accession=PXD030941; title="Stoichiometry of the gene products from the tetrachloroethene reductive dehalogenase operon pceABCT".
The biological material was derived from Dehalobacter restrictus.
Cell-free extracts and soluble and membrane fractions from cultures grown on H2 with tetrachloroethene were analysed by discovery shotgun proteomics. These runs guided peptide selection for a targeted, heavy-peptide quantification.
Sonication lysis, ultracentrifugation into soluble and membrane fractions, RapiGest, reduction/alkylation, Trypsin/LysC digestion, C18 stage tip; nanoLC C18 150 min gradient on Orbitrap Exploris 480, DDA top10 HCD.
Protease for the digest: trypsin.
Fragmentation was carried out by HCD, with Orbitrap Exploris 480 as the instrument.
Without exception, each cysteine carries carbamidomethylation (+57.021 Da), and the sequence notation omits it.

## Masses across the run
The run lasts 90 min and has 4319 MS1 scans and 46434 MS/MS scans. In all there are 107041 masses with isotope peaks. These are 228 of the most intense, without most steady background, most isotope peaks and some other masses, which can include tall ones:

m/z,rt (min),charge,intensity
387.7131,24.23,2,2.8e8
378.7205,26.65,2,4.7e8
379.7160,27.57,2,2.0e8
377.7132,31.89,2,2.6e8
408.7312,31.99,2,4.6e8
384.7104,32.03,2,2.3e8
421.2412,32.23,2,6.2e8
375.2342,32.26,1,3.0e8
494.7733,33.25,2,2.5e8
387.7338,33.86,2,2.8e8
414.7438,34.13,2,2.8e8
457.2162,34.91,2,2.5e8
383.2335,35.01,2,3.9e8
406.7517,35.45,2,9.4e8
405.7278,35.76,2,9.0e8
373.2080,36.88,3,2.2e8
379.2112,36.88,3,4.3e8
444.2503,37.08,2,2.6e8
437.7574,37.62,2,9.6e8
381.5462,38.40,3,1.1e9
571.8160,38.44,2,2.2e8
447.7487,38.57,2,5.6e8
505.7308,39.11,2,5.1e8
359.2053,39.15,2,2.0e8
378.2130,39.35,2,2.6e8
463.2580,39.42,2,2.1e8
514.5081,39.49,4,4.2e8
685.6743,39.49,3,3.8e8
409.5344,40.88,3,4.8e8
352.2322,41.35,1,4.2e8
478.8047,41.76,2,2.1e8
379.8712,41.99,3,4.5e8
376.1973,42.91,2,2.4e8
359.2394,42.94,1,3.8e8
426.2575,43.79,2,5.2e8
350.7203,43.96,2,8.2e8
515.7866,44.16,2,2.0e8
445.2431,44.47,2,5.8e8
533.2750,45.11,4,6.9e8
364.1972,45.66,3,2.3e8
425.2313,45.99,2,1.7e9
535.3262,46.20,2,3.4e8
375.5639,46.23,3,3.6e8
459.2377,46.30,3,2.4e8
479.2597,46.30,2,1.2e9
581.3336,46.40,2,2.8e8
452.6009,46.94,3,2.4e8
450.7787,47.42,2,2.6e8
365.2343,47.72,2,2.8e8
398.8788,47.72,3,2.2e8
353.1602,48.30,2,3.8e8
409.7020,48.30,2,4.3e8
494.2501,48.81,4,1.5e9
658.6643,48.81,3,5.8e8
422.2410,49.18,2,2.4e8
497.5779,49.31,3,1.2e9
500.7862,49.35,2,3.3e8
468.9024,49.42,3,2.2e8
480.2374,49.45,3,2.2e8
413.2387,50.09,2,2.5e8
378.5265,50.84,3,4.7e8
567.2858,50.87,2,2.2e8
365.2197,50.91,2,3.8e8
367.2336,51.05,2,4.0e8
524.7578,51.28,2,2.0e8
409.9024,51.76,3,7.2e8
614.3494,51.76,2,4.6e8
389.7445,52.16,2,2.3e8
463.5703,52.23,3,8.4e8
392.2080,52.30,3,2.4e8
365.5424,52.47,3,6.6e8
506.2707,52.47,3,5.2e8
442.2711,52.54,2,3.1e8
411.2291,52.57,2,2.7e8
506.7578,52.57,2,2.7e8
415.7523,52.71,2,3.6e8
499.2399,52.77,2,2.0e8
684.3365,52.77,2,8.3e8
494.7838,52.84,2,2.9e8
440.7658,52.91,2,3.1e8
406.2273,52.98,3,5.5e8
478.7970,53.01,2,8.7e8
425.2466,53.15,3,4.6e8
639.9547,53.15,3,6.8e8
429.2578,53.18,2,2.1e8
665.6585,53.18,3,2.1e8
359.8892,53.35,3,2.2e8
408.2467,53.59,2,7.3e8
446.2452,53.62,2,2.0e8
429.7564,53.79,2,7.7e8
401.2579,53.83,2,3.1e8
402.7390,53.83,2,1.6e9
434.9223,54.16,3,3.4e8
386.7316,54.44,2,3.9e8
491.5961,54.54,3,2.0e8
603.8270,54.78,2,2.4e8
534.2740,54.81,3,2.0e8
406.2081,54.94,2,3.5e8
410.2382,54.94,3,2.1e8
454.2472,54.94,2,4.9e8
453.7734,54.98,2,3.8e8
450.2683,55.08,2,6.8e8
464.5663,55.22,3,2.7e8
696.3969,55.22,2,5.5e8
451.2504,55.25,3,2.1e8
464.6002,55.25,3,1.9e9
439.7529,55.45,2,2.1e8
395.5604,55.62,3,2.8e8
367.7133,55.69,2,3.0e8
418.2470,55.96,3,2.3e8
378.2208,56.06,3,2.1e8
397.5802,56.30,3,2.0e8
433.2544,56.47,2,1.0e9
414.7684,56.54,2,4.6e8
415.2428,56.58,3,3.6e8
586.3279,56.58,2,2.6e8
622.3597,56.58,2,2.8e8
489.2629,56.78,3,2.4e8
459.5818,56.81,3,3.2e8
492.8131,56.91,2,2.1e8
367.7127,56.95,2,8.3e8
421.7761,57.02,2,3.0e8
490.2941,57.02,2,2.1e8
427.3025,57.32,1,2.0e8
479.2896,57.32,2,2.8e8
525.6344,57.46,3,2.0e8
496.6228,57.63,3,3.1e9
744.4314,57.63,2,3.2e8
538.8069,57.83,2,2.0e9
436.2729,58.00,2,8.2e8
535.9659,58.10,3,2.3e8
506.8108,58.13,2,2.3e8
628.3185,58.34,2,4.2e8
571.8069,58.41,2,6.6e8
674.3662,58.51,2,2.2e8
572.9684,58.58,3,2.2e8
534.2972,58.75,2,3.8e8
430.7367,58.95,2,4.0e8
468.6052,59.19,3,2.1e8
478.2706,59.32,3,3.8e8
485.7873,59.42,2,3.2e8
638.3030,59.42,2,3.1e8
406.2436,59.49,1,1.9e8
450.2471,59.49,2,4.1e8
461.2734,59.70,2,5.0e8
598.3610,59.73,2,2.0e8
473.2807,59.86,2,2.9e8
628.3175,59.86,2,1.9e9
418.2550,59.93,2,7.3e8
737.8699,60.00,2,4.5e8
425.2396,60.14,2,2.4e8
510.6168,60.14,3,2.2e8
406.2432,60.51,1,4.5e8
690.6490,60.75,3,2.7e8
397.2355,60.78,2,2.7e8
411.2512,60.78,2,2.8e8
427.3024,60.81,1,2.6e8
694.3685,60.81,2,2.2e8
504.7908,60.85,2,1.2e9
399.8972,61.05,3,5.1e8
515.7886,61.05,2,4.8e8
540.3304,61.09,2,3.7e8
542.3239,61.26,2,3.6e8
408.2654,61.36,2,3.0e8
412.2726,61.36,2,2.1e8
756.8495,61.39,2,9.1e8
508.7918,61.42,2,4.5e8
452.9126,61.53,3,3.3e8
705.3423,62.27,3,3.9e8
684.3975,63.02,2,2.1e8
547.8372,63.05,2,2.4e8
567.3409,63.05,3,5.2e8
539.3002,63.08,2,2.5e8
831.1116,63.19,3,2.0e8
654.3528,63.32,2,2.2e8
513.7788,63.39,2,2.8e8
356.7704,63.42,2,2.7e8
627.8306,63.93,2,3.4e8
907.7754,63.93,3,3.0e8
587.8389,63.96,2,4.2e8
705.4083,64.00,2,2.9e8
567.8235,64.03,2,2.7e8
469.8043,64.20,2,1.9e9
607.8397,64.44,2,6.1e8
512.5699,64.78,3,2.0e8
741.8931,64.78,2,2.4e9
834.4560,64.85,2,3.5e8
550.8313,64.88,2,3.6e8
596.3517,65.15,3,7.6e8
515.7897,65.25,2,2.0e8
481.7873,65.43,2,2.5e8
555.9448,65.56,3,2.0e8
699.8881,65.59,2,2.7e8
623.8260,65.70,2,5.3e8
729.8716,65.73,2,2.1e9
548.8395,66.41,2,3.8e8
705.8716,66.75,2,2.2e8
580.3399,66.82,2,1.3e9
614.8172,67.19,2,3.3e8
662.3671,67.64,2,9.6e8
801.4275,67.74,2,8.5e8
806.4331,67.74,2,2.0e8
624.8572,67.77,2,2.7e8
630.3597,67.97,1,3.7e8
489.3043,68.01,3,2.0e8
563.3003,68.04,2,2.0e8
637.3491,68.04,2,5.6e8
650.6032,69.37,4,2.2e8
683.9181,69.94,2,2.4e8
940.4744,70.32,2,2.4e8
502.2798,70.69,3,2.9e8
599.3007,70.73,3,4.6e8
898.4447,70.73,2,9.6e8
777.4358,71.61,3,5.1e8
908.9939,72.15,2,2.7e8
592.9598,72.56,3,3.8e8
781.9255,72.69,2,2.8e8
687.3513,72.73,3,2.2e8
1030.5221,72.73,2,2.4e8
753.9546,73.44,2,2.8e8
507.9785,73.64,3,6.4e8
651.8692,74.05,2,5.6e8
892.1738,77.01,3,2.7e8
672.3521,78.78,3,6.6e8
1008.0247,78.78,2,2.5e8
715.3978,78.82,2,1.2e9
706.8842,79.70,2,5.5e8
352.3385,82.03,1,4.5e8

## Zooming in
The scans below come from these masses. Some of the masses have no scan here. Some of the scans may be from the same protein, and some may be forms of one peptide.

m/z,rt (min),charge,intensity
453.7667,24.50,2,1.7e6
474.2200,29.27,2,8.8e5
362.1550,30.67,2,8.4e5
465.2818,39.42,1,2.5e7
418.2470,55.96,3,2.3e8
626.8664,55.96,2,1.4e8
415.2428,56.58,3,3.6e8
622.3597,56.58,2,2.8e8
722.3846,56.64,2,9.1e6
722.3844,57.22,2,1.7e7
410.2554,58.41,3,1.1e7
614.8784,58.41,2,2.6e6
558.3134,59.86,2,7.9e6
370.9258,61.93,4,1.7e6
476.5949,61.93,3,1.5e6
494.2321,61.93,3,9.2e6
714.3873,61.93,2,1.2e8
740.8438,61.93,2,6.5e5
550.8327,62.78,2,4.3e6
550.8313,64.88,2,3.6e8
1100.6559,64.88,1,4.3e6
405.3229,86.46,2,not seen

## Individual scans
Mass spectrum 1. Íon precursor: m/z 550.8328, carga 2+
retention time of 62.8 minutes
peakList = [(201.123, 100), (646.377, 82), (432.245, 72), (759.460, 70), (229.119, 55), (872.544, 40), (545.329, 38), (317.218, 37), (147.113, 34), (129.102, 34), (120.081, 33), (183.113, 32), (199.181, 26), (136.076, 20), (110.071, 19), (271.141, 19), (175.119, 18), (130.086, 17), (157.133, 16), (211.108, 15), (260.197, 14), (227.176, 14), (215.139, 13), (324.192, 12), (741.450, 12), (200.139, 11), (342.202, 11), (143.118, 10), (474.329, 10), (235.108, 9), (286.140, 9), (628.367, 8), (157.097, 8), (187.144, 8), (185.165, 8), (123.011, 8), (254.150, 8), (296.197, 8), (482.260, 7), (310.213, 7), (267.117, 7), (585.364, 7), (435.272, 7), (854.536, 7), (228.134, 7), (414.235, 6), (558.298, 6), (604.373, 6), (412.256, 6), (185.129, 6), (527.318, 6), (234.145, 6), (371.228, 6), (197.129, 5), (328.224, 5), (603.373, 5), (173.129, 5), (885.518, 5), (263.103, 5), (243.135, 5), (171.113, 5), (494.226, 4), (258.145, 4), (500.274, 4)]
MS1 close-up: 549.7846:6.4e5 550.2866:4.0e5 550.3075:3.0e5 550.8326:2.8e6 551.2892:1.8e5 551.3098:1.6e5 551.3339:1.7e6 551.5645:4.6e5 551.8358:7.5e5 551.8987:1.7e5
Call: EVILTLDGLK
Estimated probability: 0.99
Source protein: Transcription elongation factor GreA (greA, A0A857DDT4)
Matched peaks: 147.113 = y(1) | 260.197 = y(2) | 317.218 = y(3) | 432.245 = y(4) | 545.329 = y(5) | 646.377 = y(6) | 759.460 = y(7) | 872.544 = y(8) | 229.119 = b(2) | 342.202 = b(3) | 129.102 = y(1)-H2O | 130.086 = y(1)-NH3 | 414.235 = y(4)-H2O | 527.318 = y(5)-H2O | 628.367 = y(6)-H2O | 741.450 = y(7)-H2O | 371.228 = y(7)-H2O²⁺ | 854.536 = y(8)-H2O | 211.108 = b(2)-H2O | 324.192 = b(3)-H2O | 201.123 = a(2) | 143.118 = GL-CO internal | 171.113 = GL internal | 187.144 = LT-CO internal | 197.129 = LT-H2O internal | 199.181 = IL-CO internal | 215.139 = LT internal | 227.176 = IL internal | 286.140 = LDG internal | 310.213 = ILT-H2O internal | 328.224 = ILT internal

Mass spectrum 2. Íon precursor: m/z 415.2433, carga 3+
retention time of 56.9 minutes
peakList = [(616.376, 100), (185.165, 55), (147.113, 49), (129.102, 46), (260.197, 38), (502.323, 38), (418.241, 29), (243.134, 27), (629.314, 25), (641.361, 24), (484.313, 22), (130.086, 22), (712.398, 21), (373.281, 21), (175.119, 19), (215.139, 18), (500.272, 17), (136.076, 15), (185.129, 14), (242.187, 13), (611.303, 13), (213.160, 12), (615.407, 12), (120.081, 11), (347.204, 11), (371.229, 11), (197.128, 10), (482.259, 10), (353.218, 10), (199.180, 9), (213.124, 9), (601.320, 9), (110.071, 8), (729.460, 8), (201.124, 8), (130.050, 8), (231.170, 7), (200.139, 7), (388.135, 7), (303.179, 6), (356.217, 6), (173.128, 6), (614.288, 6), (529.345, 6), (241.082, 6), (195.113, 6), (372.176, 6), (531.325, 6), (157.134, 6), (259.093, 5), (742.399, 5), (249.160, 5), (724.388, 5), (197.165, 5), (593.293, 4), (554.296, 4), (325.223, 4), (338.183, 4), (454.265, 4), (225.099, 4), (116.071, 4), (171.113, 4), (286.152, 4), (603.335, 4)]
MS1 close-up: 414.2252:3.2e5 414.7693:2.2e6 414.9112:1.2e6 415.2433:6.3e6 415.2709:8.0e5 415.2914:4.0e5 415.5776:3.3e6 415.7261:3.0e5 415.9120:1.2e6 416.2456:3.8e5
Call: KLEEELEILK
Estimated probability: 0.99
Source protein: Transcription elongation factor GreA (greA, A0A857DDT4)
Matched peaks: 147.113 = y(1) | 260.197 = y(2) | 373.281 = y(3) | 502.323 = y(4) | 615.407 = y(5) | 242.187 = b(2) | 371.229 = b(3) | 500.272 = b(4) | 629.314 = b(5) | 742.399 = b(6) | 129.102 = y(1)-H2O | 130.086 = y(1)-NH3 | 484.313 = y(4)-H2O | 353.218 = b(3)-H2O | 482.259 = b(4)-H2O | 611.303 = b(5)-H2O | 724.388 = b(6)-H2O | 601.320 = a(5) | 356.217 = LEI internal | 372.176 = LEE internal | 388.135 = EEE internal

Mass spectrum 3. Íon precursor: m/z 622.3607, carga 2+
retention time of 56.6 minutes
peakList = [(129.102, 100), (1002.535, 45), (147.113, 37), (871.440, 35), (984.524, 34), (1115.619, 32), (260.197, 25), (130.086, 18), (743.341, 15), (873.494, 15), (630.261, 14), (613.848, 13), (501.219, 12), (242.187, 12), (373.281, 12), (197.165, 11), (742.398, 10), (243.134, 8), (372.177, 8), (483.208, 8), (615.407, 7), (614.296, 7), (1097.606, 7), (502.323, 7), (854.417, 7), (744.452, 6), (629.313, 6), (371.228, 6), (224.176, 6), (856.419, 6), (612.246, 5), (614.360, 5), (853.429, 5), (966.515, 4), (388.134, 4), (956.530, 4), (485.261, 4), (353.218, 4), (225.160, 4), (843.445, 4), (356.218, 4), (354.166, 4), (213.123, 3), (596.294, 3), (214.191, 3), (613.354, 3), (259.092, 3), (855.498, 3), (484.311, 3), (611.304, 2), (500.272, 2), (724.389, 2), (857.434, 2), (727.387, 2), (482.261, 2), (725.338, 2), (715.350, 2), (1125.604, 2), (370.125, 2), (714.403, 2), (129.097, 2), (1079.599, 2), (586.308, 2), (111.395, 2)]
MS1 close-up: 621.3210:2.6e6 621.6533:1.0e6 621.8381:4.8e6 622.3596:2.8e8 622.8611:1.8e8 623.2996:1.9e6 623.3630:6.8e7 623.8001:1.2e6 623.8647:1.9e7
Same neutral mass as scan 2, at another charge and at about the same time. Shared peaks include that scan's b(4), b(5), b(6), y(1), y(2), y(3), y(4) and y(5).
Call: KLEEELEILK
Estimated probability: 0.99
Source protein: Transcription elongation factor GreA (greA, A0A857DDT4)
Matched peaks: 147.113 = y(1) | 260.197 = y(2) | 373.281 = y(3) | 502.323 = y(4) | 615.407 = y(5) | 744.452 = y(6) | 873.494 = y(7) | 1002.535 = y(8) | 1115.619 = y(9) | 242.187 = b(2) | 371.228 = b(3) | 500.272 = b(4) | 629.313 = b(5) | 742.398 = b(6) | 871.440 = b(7) | 984.524 = b(8) | 1097.606 = b(9) | 129.102 = y(1)-H2O | 130.086 = y(1)-NH3 | 484.311 = y(4)-H2O | 224.176 = b(2)-H2O | 225.160 = b(2)-NH3 | 353.218 = b(3)-H2O | 482.261 = b(4)-H2O | 611.304 = b(5)-H2O | 724.389 = b(6)-H2O | 853.429 = b(7)-H2O | 854.417 = b(7)-NH3 | 966.515 = b(8)-H2O | 1079.599 = b(9)-H2O | 214.191 = a(2) | 714.403 = a(6) | 843.445 = a(7) | 956.530 = a(8) | 613.354 = parent-H2O²⁺ | 613.848 = parent-NH3²⁺ | 243.134 = LE internal | 259.092 = EE internal | 354.166 = LEE-H2O internal | 356.218 = LEI internal | 370.125 = EEE-H2O internal | 372.177 = LEE internal | 388.134 = EEE internal | 485.261 = ELEI internal | 501.219 = LEEE internal

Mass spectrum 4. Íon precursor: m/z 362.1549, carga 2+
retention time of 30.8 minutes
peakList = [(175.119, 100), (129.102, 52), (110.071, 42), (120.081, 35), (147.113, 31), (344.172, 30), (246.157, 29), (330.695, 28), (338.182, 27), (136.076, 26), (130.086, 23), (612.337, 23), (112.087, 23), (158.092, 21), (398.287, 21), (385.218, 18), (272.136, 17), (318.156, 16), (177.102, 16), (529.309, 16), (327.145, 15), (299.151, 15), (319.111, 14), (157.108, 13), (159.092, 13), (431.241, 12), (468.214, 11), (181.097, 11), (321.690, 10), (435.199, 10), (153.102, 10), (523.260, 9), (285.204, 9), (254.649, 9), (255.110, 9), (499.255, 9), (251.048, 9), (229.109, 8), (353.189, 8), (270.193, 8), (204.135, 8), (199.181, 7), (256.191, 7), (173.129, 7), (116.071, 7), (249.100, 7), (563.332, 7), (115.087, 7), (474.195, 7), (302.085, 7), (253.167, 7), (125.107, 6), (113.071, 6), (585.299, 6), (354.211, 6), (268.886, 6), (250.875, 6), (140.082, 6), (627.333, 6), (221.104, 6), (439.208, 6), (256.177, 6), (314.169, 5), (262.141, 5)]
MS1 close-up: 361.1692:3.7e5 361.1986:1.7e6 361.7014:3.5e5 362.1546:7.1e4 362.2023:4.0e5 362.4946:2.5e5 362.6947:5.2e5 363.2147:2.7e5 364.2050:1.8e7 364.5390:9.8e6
Call: no reliable match

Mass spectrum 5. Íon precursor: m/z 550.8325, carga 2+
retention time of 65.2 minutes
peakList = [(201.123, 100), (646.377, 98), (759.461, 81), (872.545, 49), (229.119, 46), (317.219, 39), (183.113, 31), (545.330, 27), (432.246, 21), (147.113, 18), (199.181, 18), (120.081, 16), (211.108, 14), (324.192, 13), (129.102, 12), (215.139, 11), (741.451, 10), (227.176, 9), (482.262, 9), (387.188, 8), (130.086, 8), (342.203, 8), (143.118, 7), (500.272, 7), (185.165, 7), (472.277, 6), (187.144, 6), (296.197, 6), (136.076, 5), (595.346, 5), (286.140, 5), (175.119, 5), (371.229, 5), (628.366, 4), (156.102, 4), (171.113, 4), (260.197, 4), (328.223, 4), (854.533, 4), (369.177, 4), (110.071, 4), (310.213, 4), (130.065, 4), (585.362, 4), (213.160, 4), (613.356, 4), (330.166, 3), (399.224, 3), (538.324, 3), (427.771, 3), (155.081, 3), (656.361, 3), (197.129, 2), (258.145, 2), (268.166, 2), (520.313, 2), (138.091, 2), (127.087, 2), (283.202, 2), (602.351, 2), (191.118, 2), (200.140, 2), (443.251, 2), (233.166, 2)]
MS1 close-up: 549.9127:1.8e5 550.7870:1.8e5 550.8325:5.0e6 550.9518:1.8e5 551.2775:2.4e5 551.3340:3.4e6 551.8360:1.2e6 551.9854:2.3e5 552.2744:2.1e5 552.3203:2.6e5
The same precursor as scan 1, but 2 min later. The peaks in common include scan 1's y(1), y(2), y(3), y(4), y(5), y(6), y(7) and y(8).
Call: EVILTLDGLK
Estimated probability: 0.99
Source protein: Transcription elongation factor GreA (greA, A0A857DDT4)
Matched peaks: 147.113 = y(1) | 260.197 = y(2) | 317.219 = y(3) | 432.246 = y(4) | 545.330 = y(5) | 646.377 = y(6) | 759.461 = y(7) | 872.545 = y(8) | 229.119 = b(2) | 342.203 = b(3) | 129.102 = y(1)-H2O | 130.086 = y(1)-NH3 | 628.366 = y(6)-H2O | 741.451 = y(7)-H2O | 371.229 = y(7)-H2O²⁺ | 854.533 = y(8)-H2O | 427.771 = y(8)-H2O²⁺ | 211.108 = b(2)-H2O | 324.192 = b(3)-H2O | 538.324 = b(5)-H2O | 201.123 = a(2) | 143.118 = GL-CO internal | 171.113 = GL internal | 185.165 = VI-CO internal | 187.144 = LT-CO internal | 197.129 = LT-H2O internal | 199.181 = IL-CO internal | 213.160 = VI internal | 215.139 = LT internal | 227.176 = IL internal | 286.140 = LDG internal | 310.213 = ILT-H2O internal | 328.223 = ILT internal | 330.166 = TLD internal | 387.188 = TLDG internal | 399.224 = LDGL internal | 443.251 = LTLD internal

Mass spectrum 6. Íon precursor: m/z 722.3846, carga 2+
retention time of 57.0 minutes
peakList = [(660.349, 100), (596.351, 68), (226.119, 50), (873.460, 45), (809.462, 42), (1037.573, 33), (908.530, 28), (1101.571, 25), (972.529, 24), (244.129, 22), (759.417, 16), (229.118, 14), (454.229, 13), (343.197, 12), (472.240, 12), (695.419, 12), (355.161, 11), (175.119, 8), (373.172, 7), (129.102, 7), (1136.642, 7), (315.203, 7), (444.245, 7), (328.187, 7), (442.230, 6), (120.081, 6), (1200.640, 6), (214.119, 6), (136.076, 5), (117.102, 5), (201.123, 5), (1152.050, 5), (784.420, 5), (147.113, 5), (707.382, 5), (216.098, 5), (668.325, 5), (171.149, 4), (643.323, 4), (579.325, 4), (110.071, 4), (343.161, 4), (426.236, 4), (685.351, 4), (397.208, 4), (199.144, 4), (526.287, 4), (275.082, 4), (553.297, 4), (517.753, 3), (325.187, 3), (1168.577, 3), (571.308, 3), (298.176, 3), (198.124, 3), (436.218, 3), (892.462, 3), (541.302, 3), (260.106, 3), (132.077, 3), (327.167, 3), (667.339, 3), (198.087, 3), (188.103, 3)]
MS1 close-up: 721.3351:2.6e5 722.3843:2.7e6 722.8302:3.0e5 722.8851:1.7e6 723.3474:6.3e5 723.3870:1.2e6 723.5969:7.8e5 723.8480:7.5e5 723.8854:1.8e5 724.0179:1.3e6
Call: GSVVEVNVPAGM(+15.99)LR
Estimated probability: 0.99
Source protein: Transcription elongation factor GreA (greA, A0A857DDT4)
Matched peaks: 175.119 = y(1) | 660.349 = y(6) | 759.417 = y(7) | 873.460 = y(8) | 972.529 = y(9) | 1101.571 = y(10) | 1200.640 = y(11) | 244.129 = b(3) | 343.197 = b(4) | 472.240 = b(5) | 571.308 = b(6) | 685.351 = b(7) | 784.420 = b(8) | 596.351 = y(6)-CH4SO | 643.323 = y(6)-NH3 | 695.419 = y(7)-CH4SO | 809.462 = y(8)-CH4SO | 908.530 = y(9)-CH4SO | 1037.573 = y(10)-CH4SO | 1136.642 = y(11)-CH4SO | 226.119 = b(3)-H2O | 325.187 = b(4)-H2O | 454.229 = b(5)-H2O | 553.297 = b(6)-H2O | 667.339 = b(7)-H2O | 668.325 = b(7)-NH3 | 315.203 = a(4) | 444.245 = a(5) | 171.149 = VV-CO internal | 199.144 = VV internal | 201.123 = VE-CO internal | 214.119 = VN internal | 229.118 = VE internal | 328.187 = VVE internal | 343.161 = EVN internal | 442.230 = VEVN internal

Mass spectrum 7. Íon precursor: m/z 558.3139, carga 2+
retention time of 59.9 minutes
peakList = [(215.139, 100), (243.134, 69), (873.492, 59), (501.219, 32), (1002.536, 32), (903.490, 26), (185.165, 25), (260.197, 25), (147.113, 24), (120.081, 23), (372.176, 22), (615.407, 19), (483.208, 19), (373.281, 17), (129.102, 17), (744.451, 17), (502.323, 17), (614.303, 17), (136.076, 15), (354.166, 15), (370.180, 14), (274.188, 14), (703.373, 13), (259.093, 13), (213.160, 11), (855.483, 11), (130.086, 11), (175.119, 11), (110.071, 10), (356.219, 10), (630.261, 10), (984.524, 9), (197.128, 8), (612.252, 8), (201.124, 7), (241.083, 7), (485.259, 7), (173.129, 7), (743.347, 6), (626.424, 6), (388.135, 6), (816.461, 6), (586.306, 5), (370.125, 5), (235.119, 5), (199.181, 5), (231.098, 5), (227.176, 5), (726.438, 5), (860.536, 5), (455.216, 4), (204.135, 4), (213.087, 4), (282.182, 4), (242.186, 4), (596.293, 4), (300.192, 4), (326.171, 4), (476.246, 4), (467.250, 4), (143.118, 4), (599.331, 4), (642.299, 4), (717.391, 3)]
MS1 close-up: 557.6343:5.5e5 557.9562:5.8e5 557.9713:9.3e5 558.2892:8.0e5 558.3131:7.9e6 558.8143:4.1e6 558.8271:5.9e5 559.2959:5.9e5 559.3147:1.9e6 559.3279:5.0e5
Compared with scan 3, this peptide measures about 128.09 Da lighter. Recurring here: scan 3's y(1), y(2), y(3), y(4), y(5), y(6), y(7) and y(8). Moved by the same mass: that scan's b(3) to 243.134 (b(2) here), b(4) to 372.176 (b(3) here), b(5) to 501.219 (b(4) here), b(6) to 614.303 (b(5) here), b(7) to 743.347 (b(6) here).
Call: LEEELEILK
Estimated probability: 0.99
Source protein: Transcription elongation factor GreA (greA, A0A857DDT4)
Matched peaks: 147.113 = y(1) | 260.197 = y(2) | 373.281 = y(3) | 502.323 = y(4) | 615.407 = y(5) | 744.451 = y(6) | 873.492 = y(7) | 1002.536 = y(8) | 243.134 = b(2) | 372.176 = b(3) | 501.219 = b(4) | 614.303 = b(5) | 743.347 = b(6) | 129.102 = y(1)-H2O | 130.086 = y(1)-NH3 | 242.186 = y(2)-H2O | 726.438 = y(6)-H2O | 855.483 = y(7)-H2O | 984.524 = y(8)-H2O | 354.166 = b(3)-H2O | 483.208 = b(4)-H2O | 596.293 = b(5)-H2O | 215.139 = a(2) | 586.306 = a(5) | 199.181 = IL-CO internal | 227.176 = IL internal | 231.098 = EE-CO internal | 241.083 = EE-H2O internal | 259.093 = EE internal | 356.219 = LEI internal | 370.125 = EEE-H2O internal | 388.135 = EEE internal | 485.259 = ELEI internal

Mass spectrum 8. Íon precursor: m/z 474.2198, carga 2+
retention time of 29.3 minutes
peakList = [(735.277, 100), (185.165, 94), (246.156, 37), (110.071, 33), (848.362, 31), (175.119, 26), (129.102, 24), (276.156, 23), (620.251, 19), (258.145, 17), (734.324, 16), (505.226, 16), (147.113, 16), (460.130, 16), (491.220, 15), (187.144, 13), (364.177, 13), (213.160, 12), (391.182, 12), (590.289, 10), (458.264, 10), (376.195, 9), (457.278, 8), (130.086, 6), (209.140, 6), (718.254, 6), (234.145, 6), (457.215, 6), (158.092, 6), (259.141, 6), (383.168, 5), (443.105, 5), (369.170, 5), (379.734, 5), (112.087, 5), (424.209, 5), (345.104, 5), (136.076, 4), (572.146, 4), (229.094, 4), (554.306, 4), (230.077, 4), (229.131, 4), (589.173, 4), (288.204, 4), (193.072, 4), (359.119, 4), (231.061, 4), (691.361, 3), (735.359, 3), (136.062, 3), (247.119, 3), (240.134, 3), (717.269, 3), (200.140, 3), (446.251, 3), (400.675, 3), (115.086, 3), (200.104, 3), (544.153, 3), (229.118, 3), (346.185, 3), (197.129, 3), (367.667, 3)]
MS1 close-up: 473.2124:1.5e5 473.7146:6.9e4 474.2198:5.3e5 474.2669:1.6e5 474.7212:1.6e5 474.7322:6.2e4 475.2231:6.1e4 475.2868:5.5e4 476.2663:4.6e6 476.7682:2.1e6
Call: VIDDNDEK
Estimated probability: 0.99
Source protein: Transcription elongation factor GreA (greA, A0A857DDT4)
Matched peaks: 147.113 = y(1) | 276.156 = y(2) | 391.182 = y(3) | 505.226 = y(4) | 620.251 = y(5) | 735.277 = y(6) | 848.362 = y(7) | 213.160 = b(2) | 129.102 = y(1)-H2O | 130.086 = y(1)-NH3 | 258.145 = y(2)-H2O | 717.269 = y(6)-H2O | 718.254 = y(6)-NH3 | 185.165 = a(2) | 229.118 = ID internal | 230.077 = DN internal | 231.061 = DD internal | 345.104 = DDN internal | 359.119 = NDE internal | 460.130 = DDND internal

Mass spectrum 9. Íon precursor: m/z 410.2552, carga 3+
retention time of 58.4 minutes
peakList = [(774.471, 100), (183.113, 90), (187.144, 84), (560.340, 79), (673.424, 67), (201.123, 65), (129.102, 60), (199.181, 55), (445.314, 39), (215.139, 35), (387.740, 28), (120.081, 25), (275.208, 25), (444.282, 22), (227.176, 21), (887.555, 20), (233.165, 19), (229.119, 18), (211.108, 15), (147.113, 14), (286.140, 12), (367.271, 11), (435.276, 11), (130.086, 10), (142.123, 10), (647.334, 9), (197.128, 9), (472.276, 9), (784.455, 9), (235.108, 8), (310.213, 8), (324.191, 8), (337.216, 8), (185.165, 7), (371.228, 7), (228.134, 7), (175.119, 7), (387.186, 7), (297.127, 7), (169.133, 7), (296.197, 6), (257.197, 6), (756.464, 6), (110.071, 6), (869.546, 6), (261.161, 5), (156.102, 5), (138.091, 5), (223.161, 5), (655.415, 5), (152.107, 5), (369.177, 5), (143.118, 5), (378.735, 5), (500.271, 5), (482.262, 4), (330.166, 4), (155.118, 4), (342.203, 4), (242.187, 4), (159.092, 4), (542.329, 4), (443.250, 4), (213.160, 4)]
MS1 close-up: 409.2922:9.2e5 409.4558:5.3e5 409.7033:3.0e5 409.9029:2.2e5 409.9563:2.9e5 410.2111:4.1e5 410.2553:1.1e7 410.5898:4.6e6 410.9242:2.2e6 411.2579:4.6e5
Relative to scan 1, this peptide measures about 128.09 Da heavier. Shared peaks include scan 1's b(2), b(3) and y(1). Moved by the same mass: scan 1's y(3) to 445.314 (y(4) here), y(4) to 560.340 (y(5) here), y(5) to 673.424 (y(6) here), y(6) to 774.471 (y(7) here), y(7) to 887.555 (y(8) here).
Call: EVILTLDGLKK
Estimated probability: 0.99
Source protein: Transcription elongation factor GreA (greA, A0A857DDT4)
Matched peaks: 147.113 = y(1) | 275.208 = y(2) | 445.314 = y(4) | 223.161 = y(4)²⁺ | 560.340 = y(5) | 673.424 = y(6) | 337.216 = y(6)²⁺ | 774.471 = y(7) | 387.740 = y(7)²⁺ | 887.555 = y(8) | 444.282 = y(8)²⁺ | 229.119 = b(2) | 342.203 = b(3) | 129.102 = y(1)-H2O | 130.086 = y(1)-NH3 | 257.197 = y(2)-H2O | 542.329 = y(5)-H2O | 655.415 = y(6)-H2O | 756.464 = y(7)-H2O | 378.735 = y(7)-H2O²⁺ | 869.546 = y(8)-H2O | 435.276 = y(8)-H2O²⁺ | 211.108 = b(2)-H2O | 324.191 = b(3)-H2O | 201.123 = a(2) | 185.165 = VI-CO internal | 187.144 = LT-CO internal | 197.128 = LT-H2O internal | 199.181 = IL-CO internal | 213.160 = VI internal | 215.139 = LT internal | 227.176 = IL internal | 242.187 = LK internal | 286.140 = LDG internal | 330.166 = TLD internal | 387.186 = TLDG internal | 443.250 = LTLD internal

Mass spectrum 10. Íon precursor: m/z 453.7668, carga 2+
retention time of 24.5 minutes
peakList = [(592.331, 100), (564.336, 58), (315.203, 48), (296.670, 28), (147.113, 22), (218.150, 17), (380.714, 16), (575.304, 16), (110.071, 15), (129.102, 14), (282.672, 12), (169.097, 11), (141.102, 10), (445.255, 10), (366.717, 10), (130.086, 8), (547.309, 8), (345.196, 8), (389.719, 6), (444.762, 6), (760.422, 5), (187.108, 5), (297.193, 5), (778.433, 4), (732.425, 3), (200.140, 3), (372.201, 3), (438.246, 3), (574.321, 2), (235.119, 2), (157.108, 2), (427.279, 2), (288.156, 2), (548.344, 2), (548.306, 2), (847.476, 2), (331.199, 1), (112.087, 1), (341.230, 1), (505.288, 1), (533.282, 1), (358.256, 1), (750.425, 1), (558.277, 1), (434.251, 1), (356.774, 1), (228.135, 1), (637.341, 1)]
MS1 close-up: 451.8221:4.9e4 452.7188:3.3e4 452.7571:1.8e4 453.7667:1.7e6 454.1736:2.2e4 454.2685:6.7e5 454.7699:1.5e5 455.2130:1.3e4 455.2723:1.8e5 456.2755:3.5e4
Call: RLANHPAK
Estimated probability: 0.99
Matched peaks: 147.113 = y(1) | 218.150 = y(2) | 315.203 = y(3) | 637.341 = y(6) | 750.425 = y(7) | 341.230 = b(3) | 592.331 = b(5) | 296.670 = b(5)²⁺ | 345.196 = b(6)²⁺ | 760.422 = b(7) | 380.714 = b(7)²⁺ | 129.102 = y(1)-H2O | 130.086 = y(1)-NH3 | 200.140 = y(2)-H2O | 297.193 = y(3)-H2O | 434.251 = y(4)-H2O | 438.246 = b(4)-NH3 | 574.321 = b(5)-H2O | 575.304 = b(5)-NH3 | 288.156 = b(5)-NH3²⁺ | 372.201 = b(7)-NH3²⁺ | 564.336 = a(5) | 732.425 = a(7) | 444.762 = parent-H2O²⁺ | 445.255 = parent-NH3²⁺ | 141.102 = PA-CO internal | 169.097 = PA internal | 235.119 = HP internal | 110.071 = imm H | 112.087 = imm R-NH3

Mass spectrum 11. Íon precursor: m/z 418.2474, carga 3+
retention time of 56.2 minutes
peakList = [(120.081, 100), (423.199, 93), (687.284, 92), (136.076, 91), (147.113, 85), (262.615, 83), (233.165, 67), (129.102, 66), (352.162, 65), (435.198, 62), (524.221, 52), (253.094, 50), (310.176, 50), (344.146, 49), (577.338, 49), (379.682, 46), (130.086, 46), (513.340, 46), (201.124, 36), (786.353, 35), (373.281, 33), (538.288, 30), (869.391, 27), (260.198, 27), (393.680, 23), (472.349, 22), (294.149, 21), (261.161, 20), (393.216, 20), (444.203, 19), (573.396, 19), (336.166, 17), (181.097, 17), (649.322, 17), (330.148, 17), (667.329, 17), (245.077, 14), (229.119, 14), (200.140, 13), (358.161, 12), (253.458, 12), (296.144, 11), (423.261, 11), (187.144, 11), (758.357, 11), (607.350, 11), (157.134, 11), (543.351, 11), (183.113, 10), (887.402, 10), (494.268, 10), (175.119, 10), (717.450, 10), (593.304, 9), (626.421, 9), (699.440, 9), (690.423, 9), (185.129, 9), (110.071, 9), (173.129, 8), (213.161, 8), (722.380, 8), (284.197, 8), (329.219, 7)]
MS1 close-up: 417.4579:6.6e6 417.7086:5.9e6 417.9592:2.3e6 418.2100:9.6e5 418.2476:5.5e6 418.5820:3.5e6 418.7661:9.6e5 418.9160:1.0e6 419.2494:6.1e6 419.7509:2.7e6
Call: DHVAIGSTVLLK
Estimated probability: 0.99
Source protein: Transcription elongation factor GreA (greA, A0A857DDT4)
Matched peaks: 147.113 = y(1) | 260.198 = y(2) | 373.281 = y(3) | 187.144 = y(3)²⁺ | 472.349 = y(4) | 573.396 = y(5) | 717.450 = y(7) | 253.094 = b(2) | 352.162 = b(3) | 423.199 = b(4) | 593.304 = b(6) | 129.102 = y(1)-H2O | 130.086 = y(1)-NH3 | 699.440 = y(7)-H2O | 284.197 = VAI internal | 110.071 = imm H
Further peaks fit a co-eluting peptide: HRDDYVTLEDLYK (4+), giving 310.176 = y(2) | 423.261 = y(3) | 524.221 = b(4) | 538.288 = y(4) | 667.329 = y(5) | 687.284 = b(5) | 786.353 = b(6) | 887.402 = b(7)

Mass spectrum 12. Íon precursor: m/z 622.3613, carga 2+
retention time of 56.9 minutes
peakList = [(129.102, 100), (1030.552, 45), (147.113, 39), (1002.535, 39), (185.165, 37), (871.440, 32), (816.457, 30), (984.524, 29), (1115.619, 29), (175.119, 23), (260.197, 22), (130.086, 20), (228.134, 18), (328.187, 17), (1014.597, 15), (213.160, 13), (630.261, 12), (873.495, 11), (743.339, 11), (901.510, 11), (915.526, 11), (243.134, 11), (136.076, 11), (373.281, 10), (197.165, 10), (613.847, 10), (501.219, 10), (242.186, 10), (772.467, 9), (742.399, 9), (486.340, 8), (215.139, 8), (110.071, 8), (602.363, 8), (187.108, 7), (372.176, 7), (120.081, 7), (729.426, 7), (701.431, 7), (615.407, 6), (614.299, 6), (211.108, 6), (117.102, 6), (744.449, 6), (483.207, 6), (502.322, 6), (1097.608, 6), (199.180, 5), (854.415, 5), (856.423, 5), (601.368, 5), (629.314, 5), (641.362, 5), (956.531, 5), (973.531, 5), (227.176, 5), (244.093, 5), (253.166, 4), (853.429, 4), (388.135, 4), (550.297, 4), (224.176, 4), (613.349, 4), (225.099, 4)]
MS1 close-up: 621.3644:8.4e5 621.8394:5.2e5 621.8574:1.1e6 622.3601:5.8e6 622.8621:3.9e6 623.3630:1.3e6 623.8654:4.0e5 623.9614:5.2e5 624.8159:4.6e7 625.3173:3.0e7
Same neutral mass as scan 2, in a different charge state and at about the same time. Recurring here: scan 2's b(2), b(5), b(6), y(1), y(2), y(3), y(4) and y(5).
Call: KLEEELEILK
Estimated probability: 0.99
Source protein: Transcription elongation factor GreA (greA, A0A857DDT4)
Matched peaks: 147.113 = y(1) | 260.197 = y(2) | 373.281 = y(3) | 502.322 = y(4) | 615.407 = y(5) | 744.449 = y(6) | 873.495 = y(7) | 1002.535 = y(8) | 1115.619 = y(9) | 242.186 = b(2) | 629.314 = b(5) | 742.399 = b(6) | 871.440 = b(7) | 984.524 = b(8) | 1097.608 = b(9) | 129.102 = y(1)-H2O | 130.086 = y(1)-NH3 | 224.176 = b(2)-H2O | 853.429 = b(7)-H2O | 854.415 = b(7)-NH3 | 956.531 = a(8) | 613.847 = parent-NH3²⁺ | 372.176 = LEE internal | 388.135 = EEE internal | 501.219 = LEEE internal

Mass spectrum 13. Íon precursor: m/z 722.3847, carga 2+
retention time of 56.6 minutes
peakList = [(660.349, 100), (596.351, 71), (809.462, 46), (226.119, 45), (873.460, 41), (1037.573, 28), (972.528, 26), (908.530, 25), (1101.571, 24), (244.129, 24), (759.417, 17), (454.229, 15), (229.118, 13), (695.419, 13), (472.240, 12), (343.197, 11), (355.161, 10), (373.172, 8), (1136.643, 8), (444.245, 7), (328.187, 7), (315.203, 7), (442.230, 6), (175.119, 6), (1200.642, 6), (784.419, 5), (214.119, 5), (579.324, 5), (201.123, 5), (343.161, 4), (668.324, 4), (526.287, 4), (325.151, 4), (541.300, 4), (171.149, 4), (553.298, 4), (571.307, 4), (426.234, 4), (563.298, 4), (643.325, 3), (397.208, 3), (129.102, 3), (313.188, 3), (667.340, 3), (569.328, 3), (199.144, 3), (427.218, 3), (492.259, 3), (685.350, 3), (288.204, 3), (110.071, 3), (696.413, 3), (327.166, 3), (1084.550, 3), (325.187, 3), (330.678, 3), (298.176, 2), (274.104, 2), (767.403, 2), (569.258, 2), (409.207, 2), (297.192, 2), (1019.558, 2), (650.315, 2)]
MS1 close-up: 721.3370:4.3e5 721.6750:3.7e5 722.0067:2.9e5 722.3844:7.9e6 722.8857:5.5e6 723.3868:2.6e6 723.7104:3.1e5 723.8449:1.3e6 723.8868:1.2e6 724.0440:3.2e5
Same precursor as scan 6 and at about the same time. Shared peaks include scan 6's b(8), y(1), y(6), y(7), y(8), y(9), y(10) and y(11).
Call: GSVVEVNVPAGM(+15.99)LR
Estimated probability: 0.99
Source protein: Transcription elongation factor GreA (greA, A0A857DDT4)
Matched peaks: 175.119 = y(1) | 288.204 = y(2) | 492.259 = y(4) | 563.298 = y(5) | 660.349 = y(6) | 759.417 = y(7) | 873.460 = y(8) | 972.528 = y(9) | 1101.571 = y(10) | 1200.642 = y(11) | 244.129 = b(3) | 343.197 = b(4) | 472.240 = b(5) | 571.307 = b(6) | 685.350 = b(7) | 784.419 = b(8) | 596.351 = y(6)-CH4SO | 643.325 = y(6)-NH3 | 695.419 = y(7)-CH4SO | 809.462 = y(8)-CH4SO | 908.530 = y(9)-CH4SO | 1037.573 = y(10)-CH4SO | 1084.550 = y(10)-NH3 | 1136.643 = y(11)-CH4SO | 226.119 = b(3)-H2O | 325.187 = b(4)-H2O | 454.229 = b(5)-H2O | 553.298 = b(6)-H2O | 667.340 = b(7)-H2O | 668.324 = b(7)-NH3 | 315.203 = a(4) | 444.245 = a(5) | 171.149 = VV-CO internal | 199.144 = VV internal | 201.123 = VE-CO internal | 214.119 = VN internal | 229.118 = VE internal | 313.188 = VNV internal | 325.151 = EVN-H2O internal | 328.187 = VVE internal | 343.161 = EVN internal | 442.230 = VEVN internal

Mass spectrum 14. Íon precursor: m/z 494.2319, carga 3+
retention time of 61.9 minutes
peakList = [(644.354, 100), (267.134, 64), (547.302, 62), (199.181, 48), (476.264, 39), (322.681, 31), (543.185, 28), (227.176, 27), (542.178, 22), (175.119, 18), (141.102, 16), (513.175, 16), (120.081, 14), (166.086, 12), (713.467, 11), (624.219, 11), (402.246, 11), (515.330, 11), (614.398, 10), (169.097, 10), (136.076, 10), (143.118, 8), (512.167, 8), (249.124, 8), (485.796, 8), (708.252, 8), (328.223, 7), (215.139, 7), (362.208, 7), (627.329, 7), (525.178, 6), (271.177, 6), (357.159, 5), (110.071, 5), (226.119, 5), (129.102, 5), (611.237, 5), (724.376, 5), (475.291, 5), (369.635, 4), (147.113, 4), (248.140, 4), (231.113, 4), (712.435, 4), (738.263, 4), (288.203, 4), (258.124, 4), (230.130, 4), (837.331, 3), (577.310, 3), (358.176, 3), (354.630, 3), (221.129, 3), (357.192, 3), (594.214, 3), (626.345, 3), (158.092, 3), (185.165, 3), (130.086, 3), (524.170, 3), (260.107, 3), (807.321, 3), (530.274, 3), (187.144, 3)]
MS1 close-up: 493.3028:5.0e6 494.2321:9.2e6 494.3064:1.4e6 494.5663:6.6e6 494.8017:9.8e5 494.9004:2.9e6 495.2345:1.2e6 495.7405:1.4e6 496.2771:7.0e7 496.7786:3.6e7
Call: GSVVEVNVPAGMLR with an iron(III) ion in place of three protons (+52.911 Da); the site is not settled
Estimated probability: 0.90
Source protein: Transcription elongation factor GreA (greA, A0A857DDT4)
Matched peaks: 175.119 = y(1) | 288.203 = y(2) | 476.264 = y(4) | 547.302 = y(5) | 644.354 = y(6) | 322.681 = y(6)²⁺ | 624.219 = b(6) | 738.263 = b(7) | 837.331 = b(8) | 158.092 = y(1)-NH3 | 271.177 = y(2)-NH3 | 530.274 = y(5)-NH3 | 627.329 = y(6)-NH3 | 226.119 = b(3)-H2O | 260.107 = AGM internal | 357.159 = PAGM internal

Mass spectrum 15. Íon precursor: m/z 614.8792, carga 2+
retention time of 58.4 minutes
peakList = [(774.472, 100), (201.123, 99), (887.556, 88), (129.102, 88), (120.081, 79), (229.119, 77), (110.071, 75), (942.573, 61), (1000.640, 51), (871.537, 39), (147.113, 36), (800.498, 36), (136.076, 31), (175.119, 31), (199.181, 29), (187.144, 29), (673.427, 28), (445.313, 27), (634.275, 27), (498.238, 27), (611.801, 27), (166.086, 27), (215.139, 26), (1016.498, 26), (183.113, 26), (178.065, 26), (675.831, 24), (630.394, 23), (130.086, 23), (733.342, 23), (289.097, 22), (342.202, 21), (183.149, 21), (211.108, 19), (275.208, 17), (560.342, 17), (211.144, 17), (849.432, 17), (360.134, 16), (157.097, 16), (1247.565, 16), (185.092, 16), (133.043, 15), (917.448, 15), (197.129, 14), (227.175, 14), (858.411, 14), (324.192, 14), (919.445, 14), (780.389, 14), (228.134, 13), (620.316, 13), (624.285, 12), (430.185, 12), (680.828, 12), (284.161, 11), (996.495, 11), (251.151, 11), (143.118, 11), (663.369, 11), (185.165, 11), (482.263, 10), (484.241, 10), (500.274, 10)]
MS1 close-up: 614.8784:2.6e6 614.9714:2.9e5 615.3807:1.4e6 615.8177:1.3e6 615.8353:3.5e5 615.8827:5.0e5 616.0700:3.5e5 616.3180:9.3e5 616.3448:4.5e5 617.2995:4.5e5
Same neutral mass as scan 9, at another charge and at about the same time. Recurring here: that scan's b(3), y(1), y(2), y(4), y(5), y(6), y(7) and y(8).
Call: EVILTLDGLKK
Estimated probability: 0.99
Source protein: Transcription elongation factor GreA (greA, A0A857DDT4)
Matched peaks: 147.113 = y(1) | 275.208 = y(2) | 445.313 = y(4) | 560.342 = y(5) | 673.427 = y(6) | 774.472 = y(7) | 887.556 = y(8) | 1000.640 = y(9) | 229.119 = b(2) | 342.202 = b(3) | 129.102 = y(1)-H2O | 130.086 = y(1)-NH3 | 211.108 = b(2)-H2O | 324.192 = b(3)-H2O | 201.123 = a(2)
Further peaks fit a co-eluting peptide: VGDPLIDSQHEELFSR (3+), giving 157.097 = b(2) | 175.119 = y(1) | 482.263 = b(5) | 780.389 = y(6) | 917.448 = y(7) | 1247.565 = y(10)

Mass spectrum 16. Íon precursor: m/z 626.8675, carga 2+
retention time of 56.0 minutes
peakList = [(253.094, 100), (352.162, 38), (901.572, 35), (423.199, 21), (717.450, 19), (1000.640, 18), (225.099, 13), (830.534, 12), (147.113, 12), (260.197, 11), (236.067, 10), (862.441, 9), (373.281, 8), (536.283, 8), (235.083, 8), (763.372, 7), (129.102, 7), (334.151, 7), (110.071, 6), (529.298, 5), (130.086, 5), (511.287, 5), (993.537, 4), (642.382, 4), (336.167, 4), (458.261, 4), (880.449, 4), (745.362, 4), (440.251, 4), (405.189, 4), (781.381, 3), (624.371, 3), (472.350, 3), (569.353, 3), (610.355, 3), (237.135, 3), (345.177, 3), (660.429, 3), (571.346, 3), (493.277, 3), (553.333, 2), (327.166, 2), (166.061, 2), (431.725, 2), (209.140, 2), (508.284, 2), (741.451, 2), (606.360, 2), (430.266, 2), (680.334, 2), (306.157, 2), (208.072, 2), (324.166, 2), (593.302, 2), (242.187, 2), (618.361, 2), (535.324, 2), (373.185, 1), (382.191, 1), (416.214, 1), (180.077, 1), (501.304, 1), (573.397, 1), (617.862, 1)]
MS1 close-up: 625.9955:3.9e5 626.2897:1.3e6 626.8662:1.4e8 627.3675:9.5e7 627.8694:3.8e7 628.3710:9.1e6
The same neutral mass as scan 11, at another charge and at about the same time. Shared peaks include scan 11's b(4), b(6), y(1), y(2), y(3), y(4), y(5) and y(7).
Call: DHVAIGSTVLLK
Estimated probability: 0.99
Source protein: Transcription elongation factor GreA (greA, A0A857DDT4)
Matched peaks: 147.113 = y(1) | 260.197 = y(2) | 373.281 = y(3) | 472.350 = y(4) | 573.397 = y(5) | 660.429 = y(6) | 717.450 = y(7) | 830.534 = y(8) | 901.572 = y(9) | 1000.640 = y(10) | 569.353 = y(11)²⁺ | 253.094 = b(2) | 352.162 = b(3) | 423.199 = b(4) | 536.283 = b(5) | 593.302 = b(6) | 680.334 = b(7) | 781.381 = b(8) | 880.449 = b(9) | 993.537 = b(10) | 129.102 = y(1)-H2O | 130.086 = y(1)-NH3 | 242.187 = y(2)-H2O | 235.083 = b(2)-H2O | 334.151 = b(3)-H2O | 405.189 = b(4)-H2O | 763.372 = b(8)-H2O | 382.191 = b(8)-H2O²⁺ | 862.441 = b(9)-H2O | 431.725 = b(9)-H2O²⁺ | 225.099 = a(2) | 324.166 = a(3) | 508.284 = a(5) | 617.862 = parent-H2O²⁺ | 209.140 = HV-CO internal | 237.135 = HV internal | 345.177 = GSTV internal | 110.071 = imm H | 618.361 = parent-H2O²⁺+i

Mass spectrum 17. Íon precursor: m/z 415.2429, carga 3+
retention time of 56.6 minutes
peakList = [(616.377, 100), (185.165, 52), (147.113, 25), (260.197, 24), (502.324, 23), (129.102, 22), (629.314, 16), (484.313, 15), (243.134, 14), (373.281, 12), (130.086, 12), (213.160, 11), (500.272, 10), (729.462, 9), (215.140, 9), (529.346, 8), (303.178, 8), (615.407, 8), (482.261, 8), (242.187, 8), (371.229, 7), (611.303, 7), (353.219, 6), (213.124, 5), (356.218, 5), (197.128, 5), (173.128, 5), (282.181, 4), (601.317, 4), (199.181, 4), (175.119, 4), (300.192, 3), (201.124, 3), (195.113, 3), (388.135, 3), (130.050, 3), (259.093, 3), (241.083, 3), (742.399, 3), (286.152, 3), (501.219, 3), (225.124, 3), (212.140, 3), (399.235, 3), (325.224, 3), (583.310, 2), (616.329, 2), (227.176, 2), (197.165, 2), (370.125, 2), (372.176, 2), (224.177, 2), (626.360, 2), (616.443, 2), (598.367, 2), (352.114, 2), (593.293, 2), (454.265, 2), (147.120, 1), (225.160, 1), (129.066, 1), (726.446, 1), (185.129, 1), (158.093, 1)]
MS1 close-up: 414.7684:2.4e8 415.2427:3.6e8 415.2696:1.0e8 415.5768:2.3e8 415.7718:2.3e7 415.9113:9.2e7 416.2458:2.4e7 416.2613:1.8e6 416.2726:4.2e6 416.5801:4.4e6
Same neutral mass as scan 3, in a different charge state and at about the same time. Shared peaks include that scan's b(4), b(5), b(6), y(1), y(2), y(3), y(4) and y(5).
Call: KLEEELEILK
Estimated probability: 0.99
Source protein: Transcription elongation factor GreA (greA, A0A857DDT4)
Matched peaks: 147.113 = y(1) | 260.197 = y(2) | 373.281 = y(3) | 502.324 = y(4) | 615.407 = y(5) | 242.187 = b(2) | 371.229 = b(3) | 500.272 = b(4) | 629.314 = b(5) | 742.399 = b(6) | 129.102 = y(1)-H2O | 130.086 = y(1)-NH3 | 484.313 = y(4)-H2O | 726.446 = y(6)-H2O | 224.177 = b(2)-H2O | 225.160 = b(2)-NH3 | 353.219 = b(3)-H2O | 482.261 = b(4)-H2O | 611.303 = b(5)-H2O | 601.317 = a(5) | 356.218 = LEI internal | 370.125 = EEE-H2O internal | 372.176 = LEE internal | 388.135 = EEE internal | 501.219 = LEEE internal

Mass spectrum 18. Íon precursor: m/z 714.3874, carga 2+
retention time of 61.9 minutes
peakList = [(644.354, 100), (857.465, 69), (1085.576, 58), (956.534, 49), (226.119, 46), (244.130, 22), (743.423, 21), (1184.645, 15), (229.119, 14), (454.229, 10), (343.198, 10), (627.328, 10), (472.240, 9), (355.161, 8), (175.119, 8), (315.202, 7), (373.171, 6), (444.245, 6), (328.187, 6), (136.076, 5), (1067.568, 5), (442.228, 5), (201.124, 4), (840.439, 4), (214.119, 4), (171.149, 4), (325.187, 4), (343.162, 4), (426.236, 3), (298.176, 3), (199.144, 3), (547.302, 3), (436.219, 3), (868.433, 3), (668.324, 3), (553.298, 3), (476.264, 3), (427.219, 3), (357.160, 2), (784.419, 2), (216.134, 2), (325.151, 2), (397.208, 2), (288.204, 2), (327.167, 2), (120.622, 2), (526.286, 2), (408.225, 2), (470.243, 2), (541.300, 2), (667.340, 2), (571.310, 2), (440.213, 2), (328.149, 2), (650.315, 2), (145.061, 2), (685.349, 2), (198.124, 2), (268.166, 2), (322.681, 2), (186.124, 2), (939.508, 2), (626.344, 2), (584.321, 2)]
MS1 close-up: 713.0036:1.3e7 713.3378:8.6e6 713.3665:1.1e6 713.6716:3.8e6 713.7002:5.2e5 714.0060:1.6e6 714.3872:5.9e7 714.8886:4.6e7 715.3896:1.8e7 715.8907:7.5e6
Compared with scan 6, this peptide measures about 15.99 Da lighter. Shared peaks include that scan's b(3), b(4), b(5), b(6), b(7), b(8) and y(1). Moved by the same mass: scan 6's y(6) to 644.354, y(7) to 743.423, y(8) to 857.465, y(9) to 956.534, y(10) to 1085.576.
Call: GSVVEVNVPAGMLR
Estimated probability: 0.99
Source protein: Transcription elongation factor GreA (greA, A0A857DDT4)
Matched peaks: 175.119 = y(1) | 288.204 = y(2) | 476.264 = y(4) | 547.302 = y(5) | 644.354 = y(6) | 743.423 = y(7) | 857.465 = y(8) | 956.534 = y(9) | 1085.576 = y(10) | 1184.645 = y(11) | 145.061 = b(2) | 244.130 = b(3) | 343.198 = b(4) | 472.240 = b(5) | 571.310 = b(6) | 685.349 = b(7) | 784.419 = b(8) | 627.328 = y(6)-NH3 | 840.439 = y(8)-NH3 | 939.508 = y(9)-NH3 | 1067.568 = y(10)-H2O | 226.119 = b(3)-H2O | 325.187 = b(4)-H2O | 454.229 = b(5)-H2O | 553.298 = b(6)-H2O | 667.340 = b(7)-H2O | 668.324 = b(7)-NH3 | 216.134 = a(3) | 315.202 = a(4) | 444.245 = a(5) | 171.149 = VV-CO internal | 186.124 = VN-CO internal | 199.144 = VV internal | 201.124 = VE-CO internal | 214.119 = VN internal | 229.119 = VE internal | 268.166 = VPA internal | 325.151 = EVN-H2O internal | 328.187 = VVE internal | 343.162 = EVN internal | 357.160 = PAGM internal | 442.228 = VEVN internal | 470.243 = PAGML internal

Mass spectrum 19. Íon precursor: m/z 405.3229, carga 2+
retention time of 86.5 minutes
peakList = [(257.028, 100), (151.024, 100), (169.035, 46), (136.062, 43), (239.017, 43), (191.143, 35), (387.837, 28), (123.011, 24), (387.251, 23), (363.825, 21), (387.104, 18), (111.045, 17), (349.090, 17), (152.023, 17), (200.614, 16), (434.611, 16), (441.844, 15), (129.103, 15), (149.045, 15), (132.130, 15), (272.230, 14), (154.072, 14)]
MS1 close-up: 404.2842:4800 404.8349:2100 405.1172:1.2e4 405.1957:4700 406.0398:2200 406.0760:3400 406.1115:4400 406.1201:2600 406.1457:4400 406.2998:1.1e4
Call: unidentified

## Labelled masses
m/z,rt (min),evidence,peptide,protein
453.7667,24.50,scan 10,RLANHPAK,-
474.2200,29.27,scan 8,VIDDNDEK,greA
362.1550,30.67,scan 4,no label,-
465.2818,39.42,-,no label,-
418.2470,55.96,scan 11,DHVAIGSTVLLK,greA
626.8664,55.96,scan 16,DHVAIGSTVLLK,greA
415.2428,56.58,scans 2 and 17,KLEEELEILK,greA
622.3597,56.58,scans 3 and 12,KLEEELEILK,greA
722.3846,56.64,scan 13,GSVVEVNVPAGM(+15.99)LR,greA
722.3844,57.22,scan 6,GSVVEVNVPAGM(+15.99)LR,greA
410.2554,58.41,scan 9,EVILTLDGLKK,greA
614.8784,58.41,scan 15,EVILTLDGLKK,greA
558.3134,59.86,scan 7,LEEELEILK,greA
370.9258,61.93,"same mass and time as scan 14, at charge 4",GSVVEVNVPAGMLR with an iron(III) ion in place of three protons (+52.911 Da) (unlocalised),greA
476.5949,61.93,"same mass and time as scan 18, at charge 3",GSVVEVNVPAGMLR,greA
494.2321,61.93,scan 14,"GSVVEVNVPAGMLR and an iron(III) ion in place of three protons (+52.911 Da), position not fixed by the fragments",greA
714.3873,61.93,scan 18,GSVVEVNVPAGMLR,greA
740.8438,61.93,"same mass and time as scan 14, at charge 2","GSVVEVNVPAGMLR and an iron(III) ion in place of three protons (+52.911 Da), position not fixed by the fragments",greA
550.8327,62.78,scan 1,EVILTLDGLK,greA
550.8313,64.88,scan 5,EVILTLDGLK,greA
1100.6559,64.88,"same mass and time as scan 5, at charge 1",EVILTLDGLK,greA
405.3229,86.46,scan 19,no label,-

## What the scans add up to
- Scans 1, 2, 3, 5, 6, 7, 8, 9, 11, 12, 13, 14, 15, 16, 17 and 18: 7 peptides of Transcription elongation factor GreA (greA, A0A857DDT4). These scans cover residues 5-24, 76-95 and 136-149 of its 156 residues.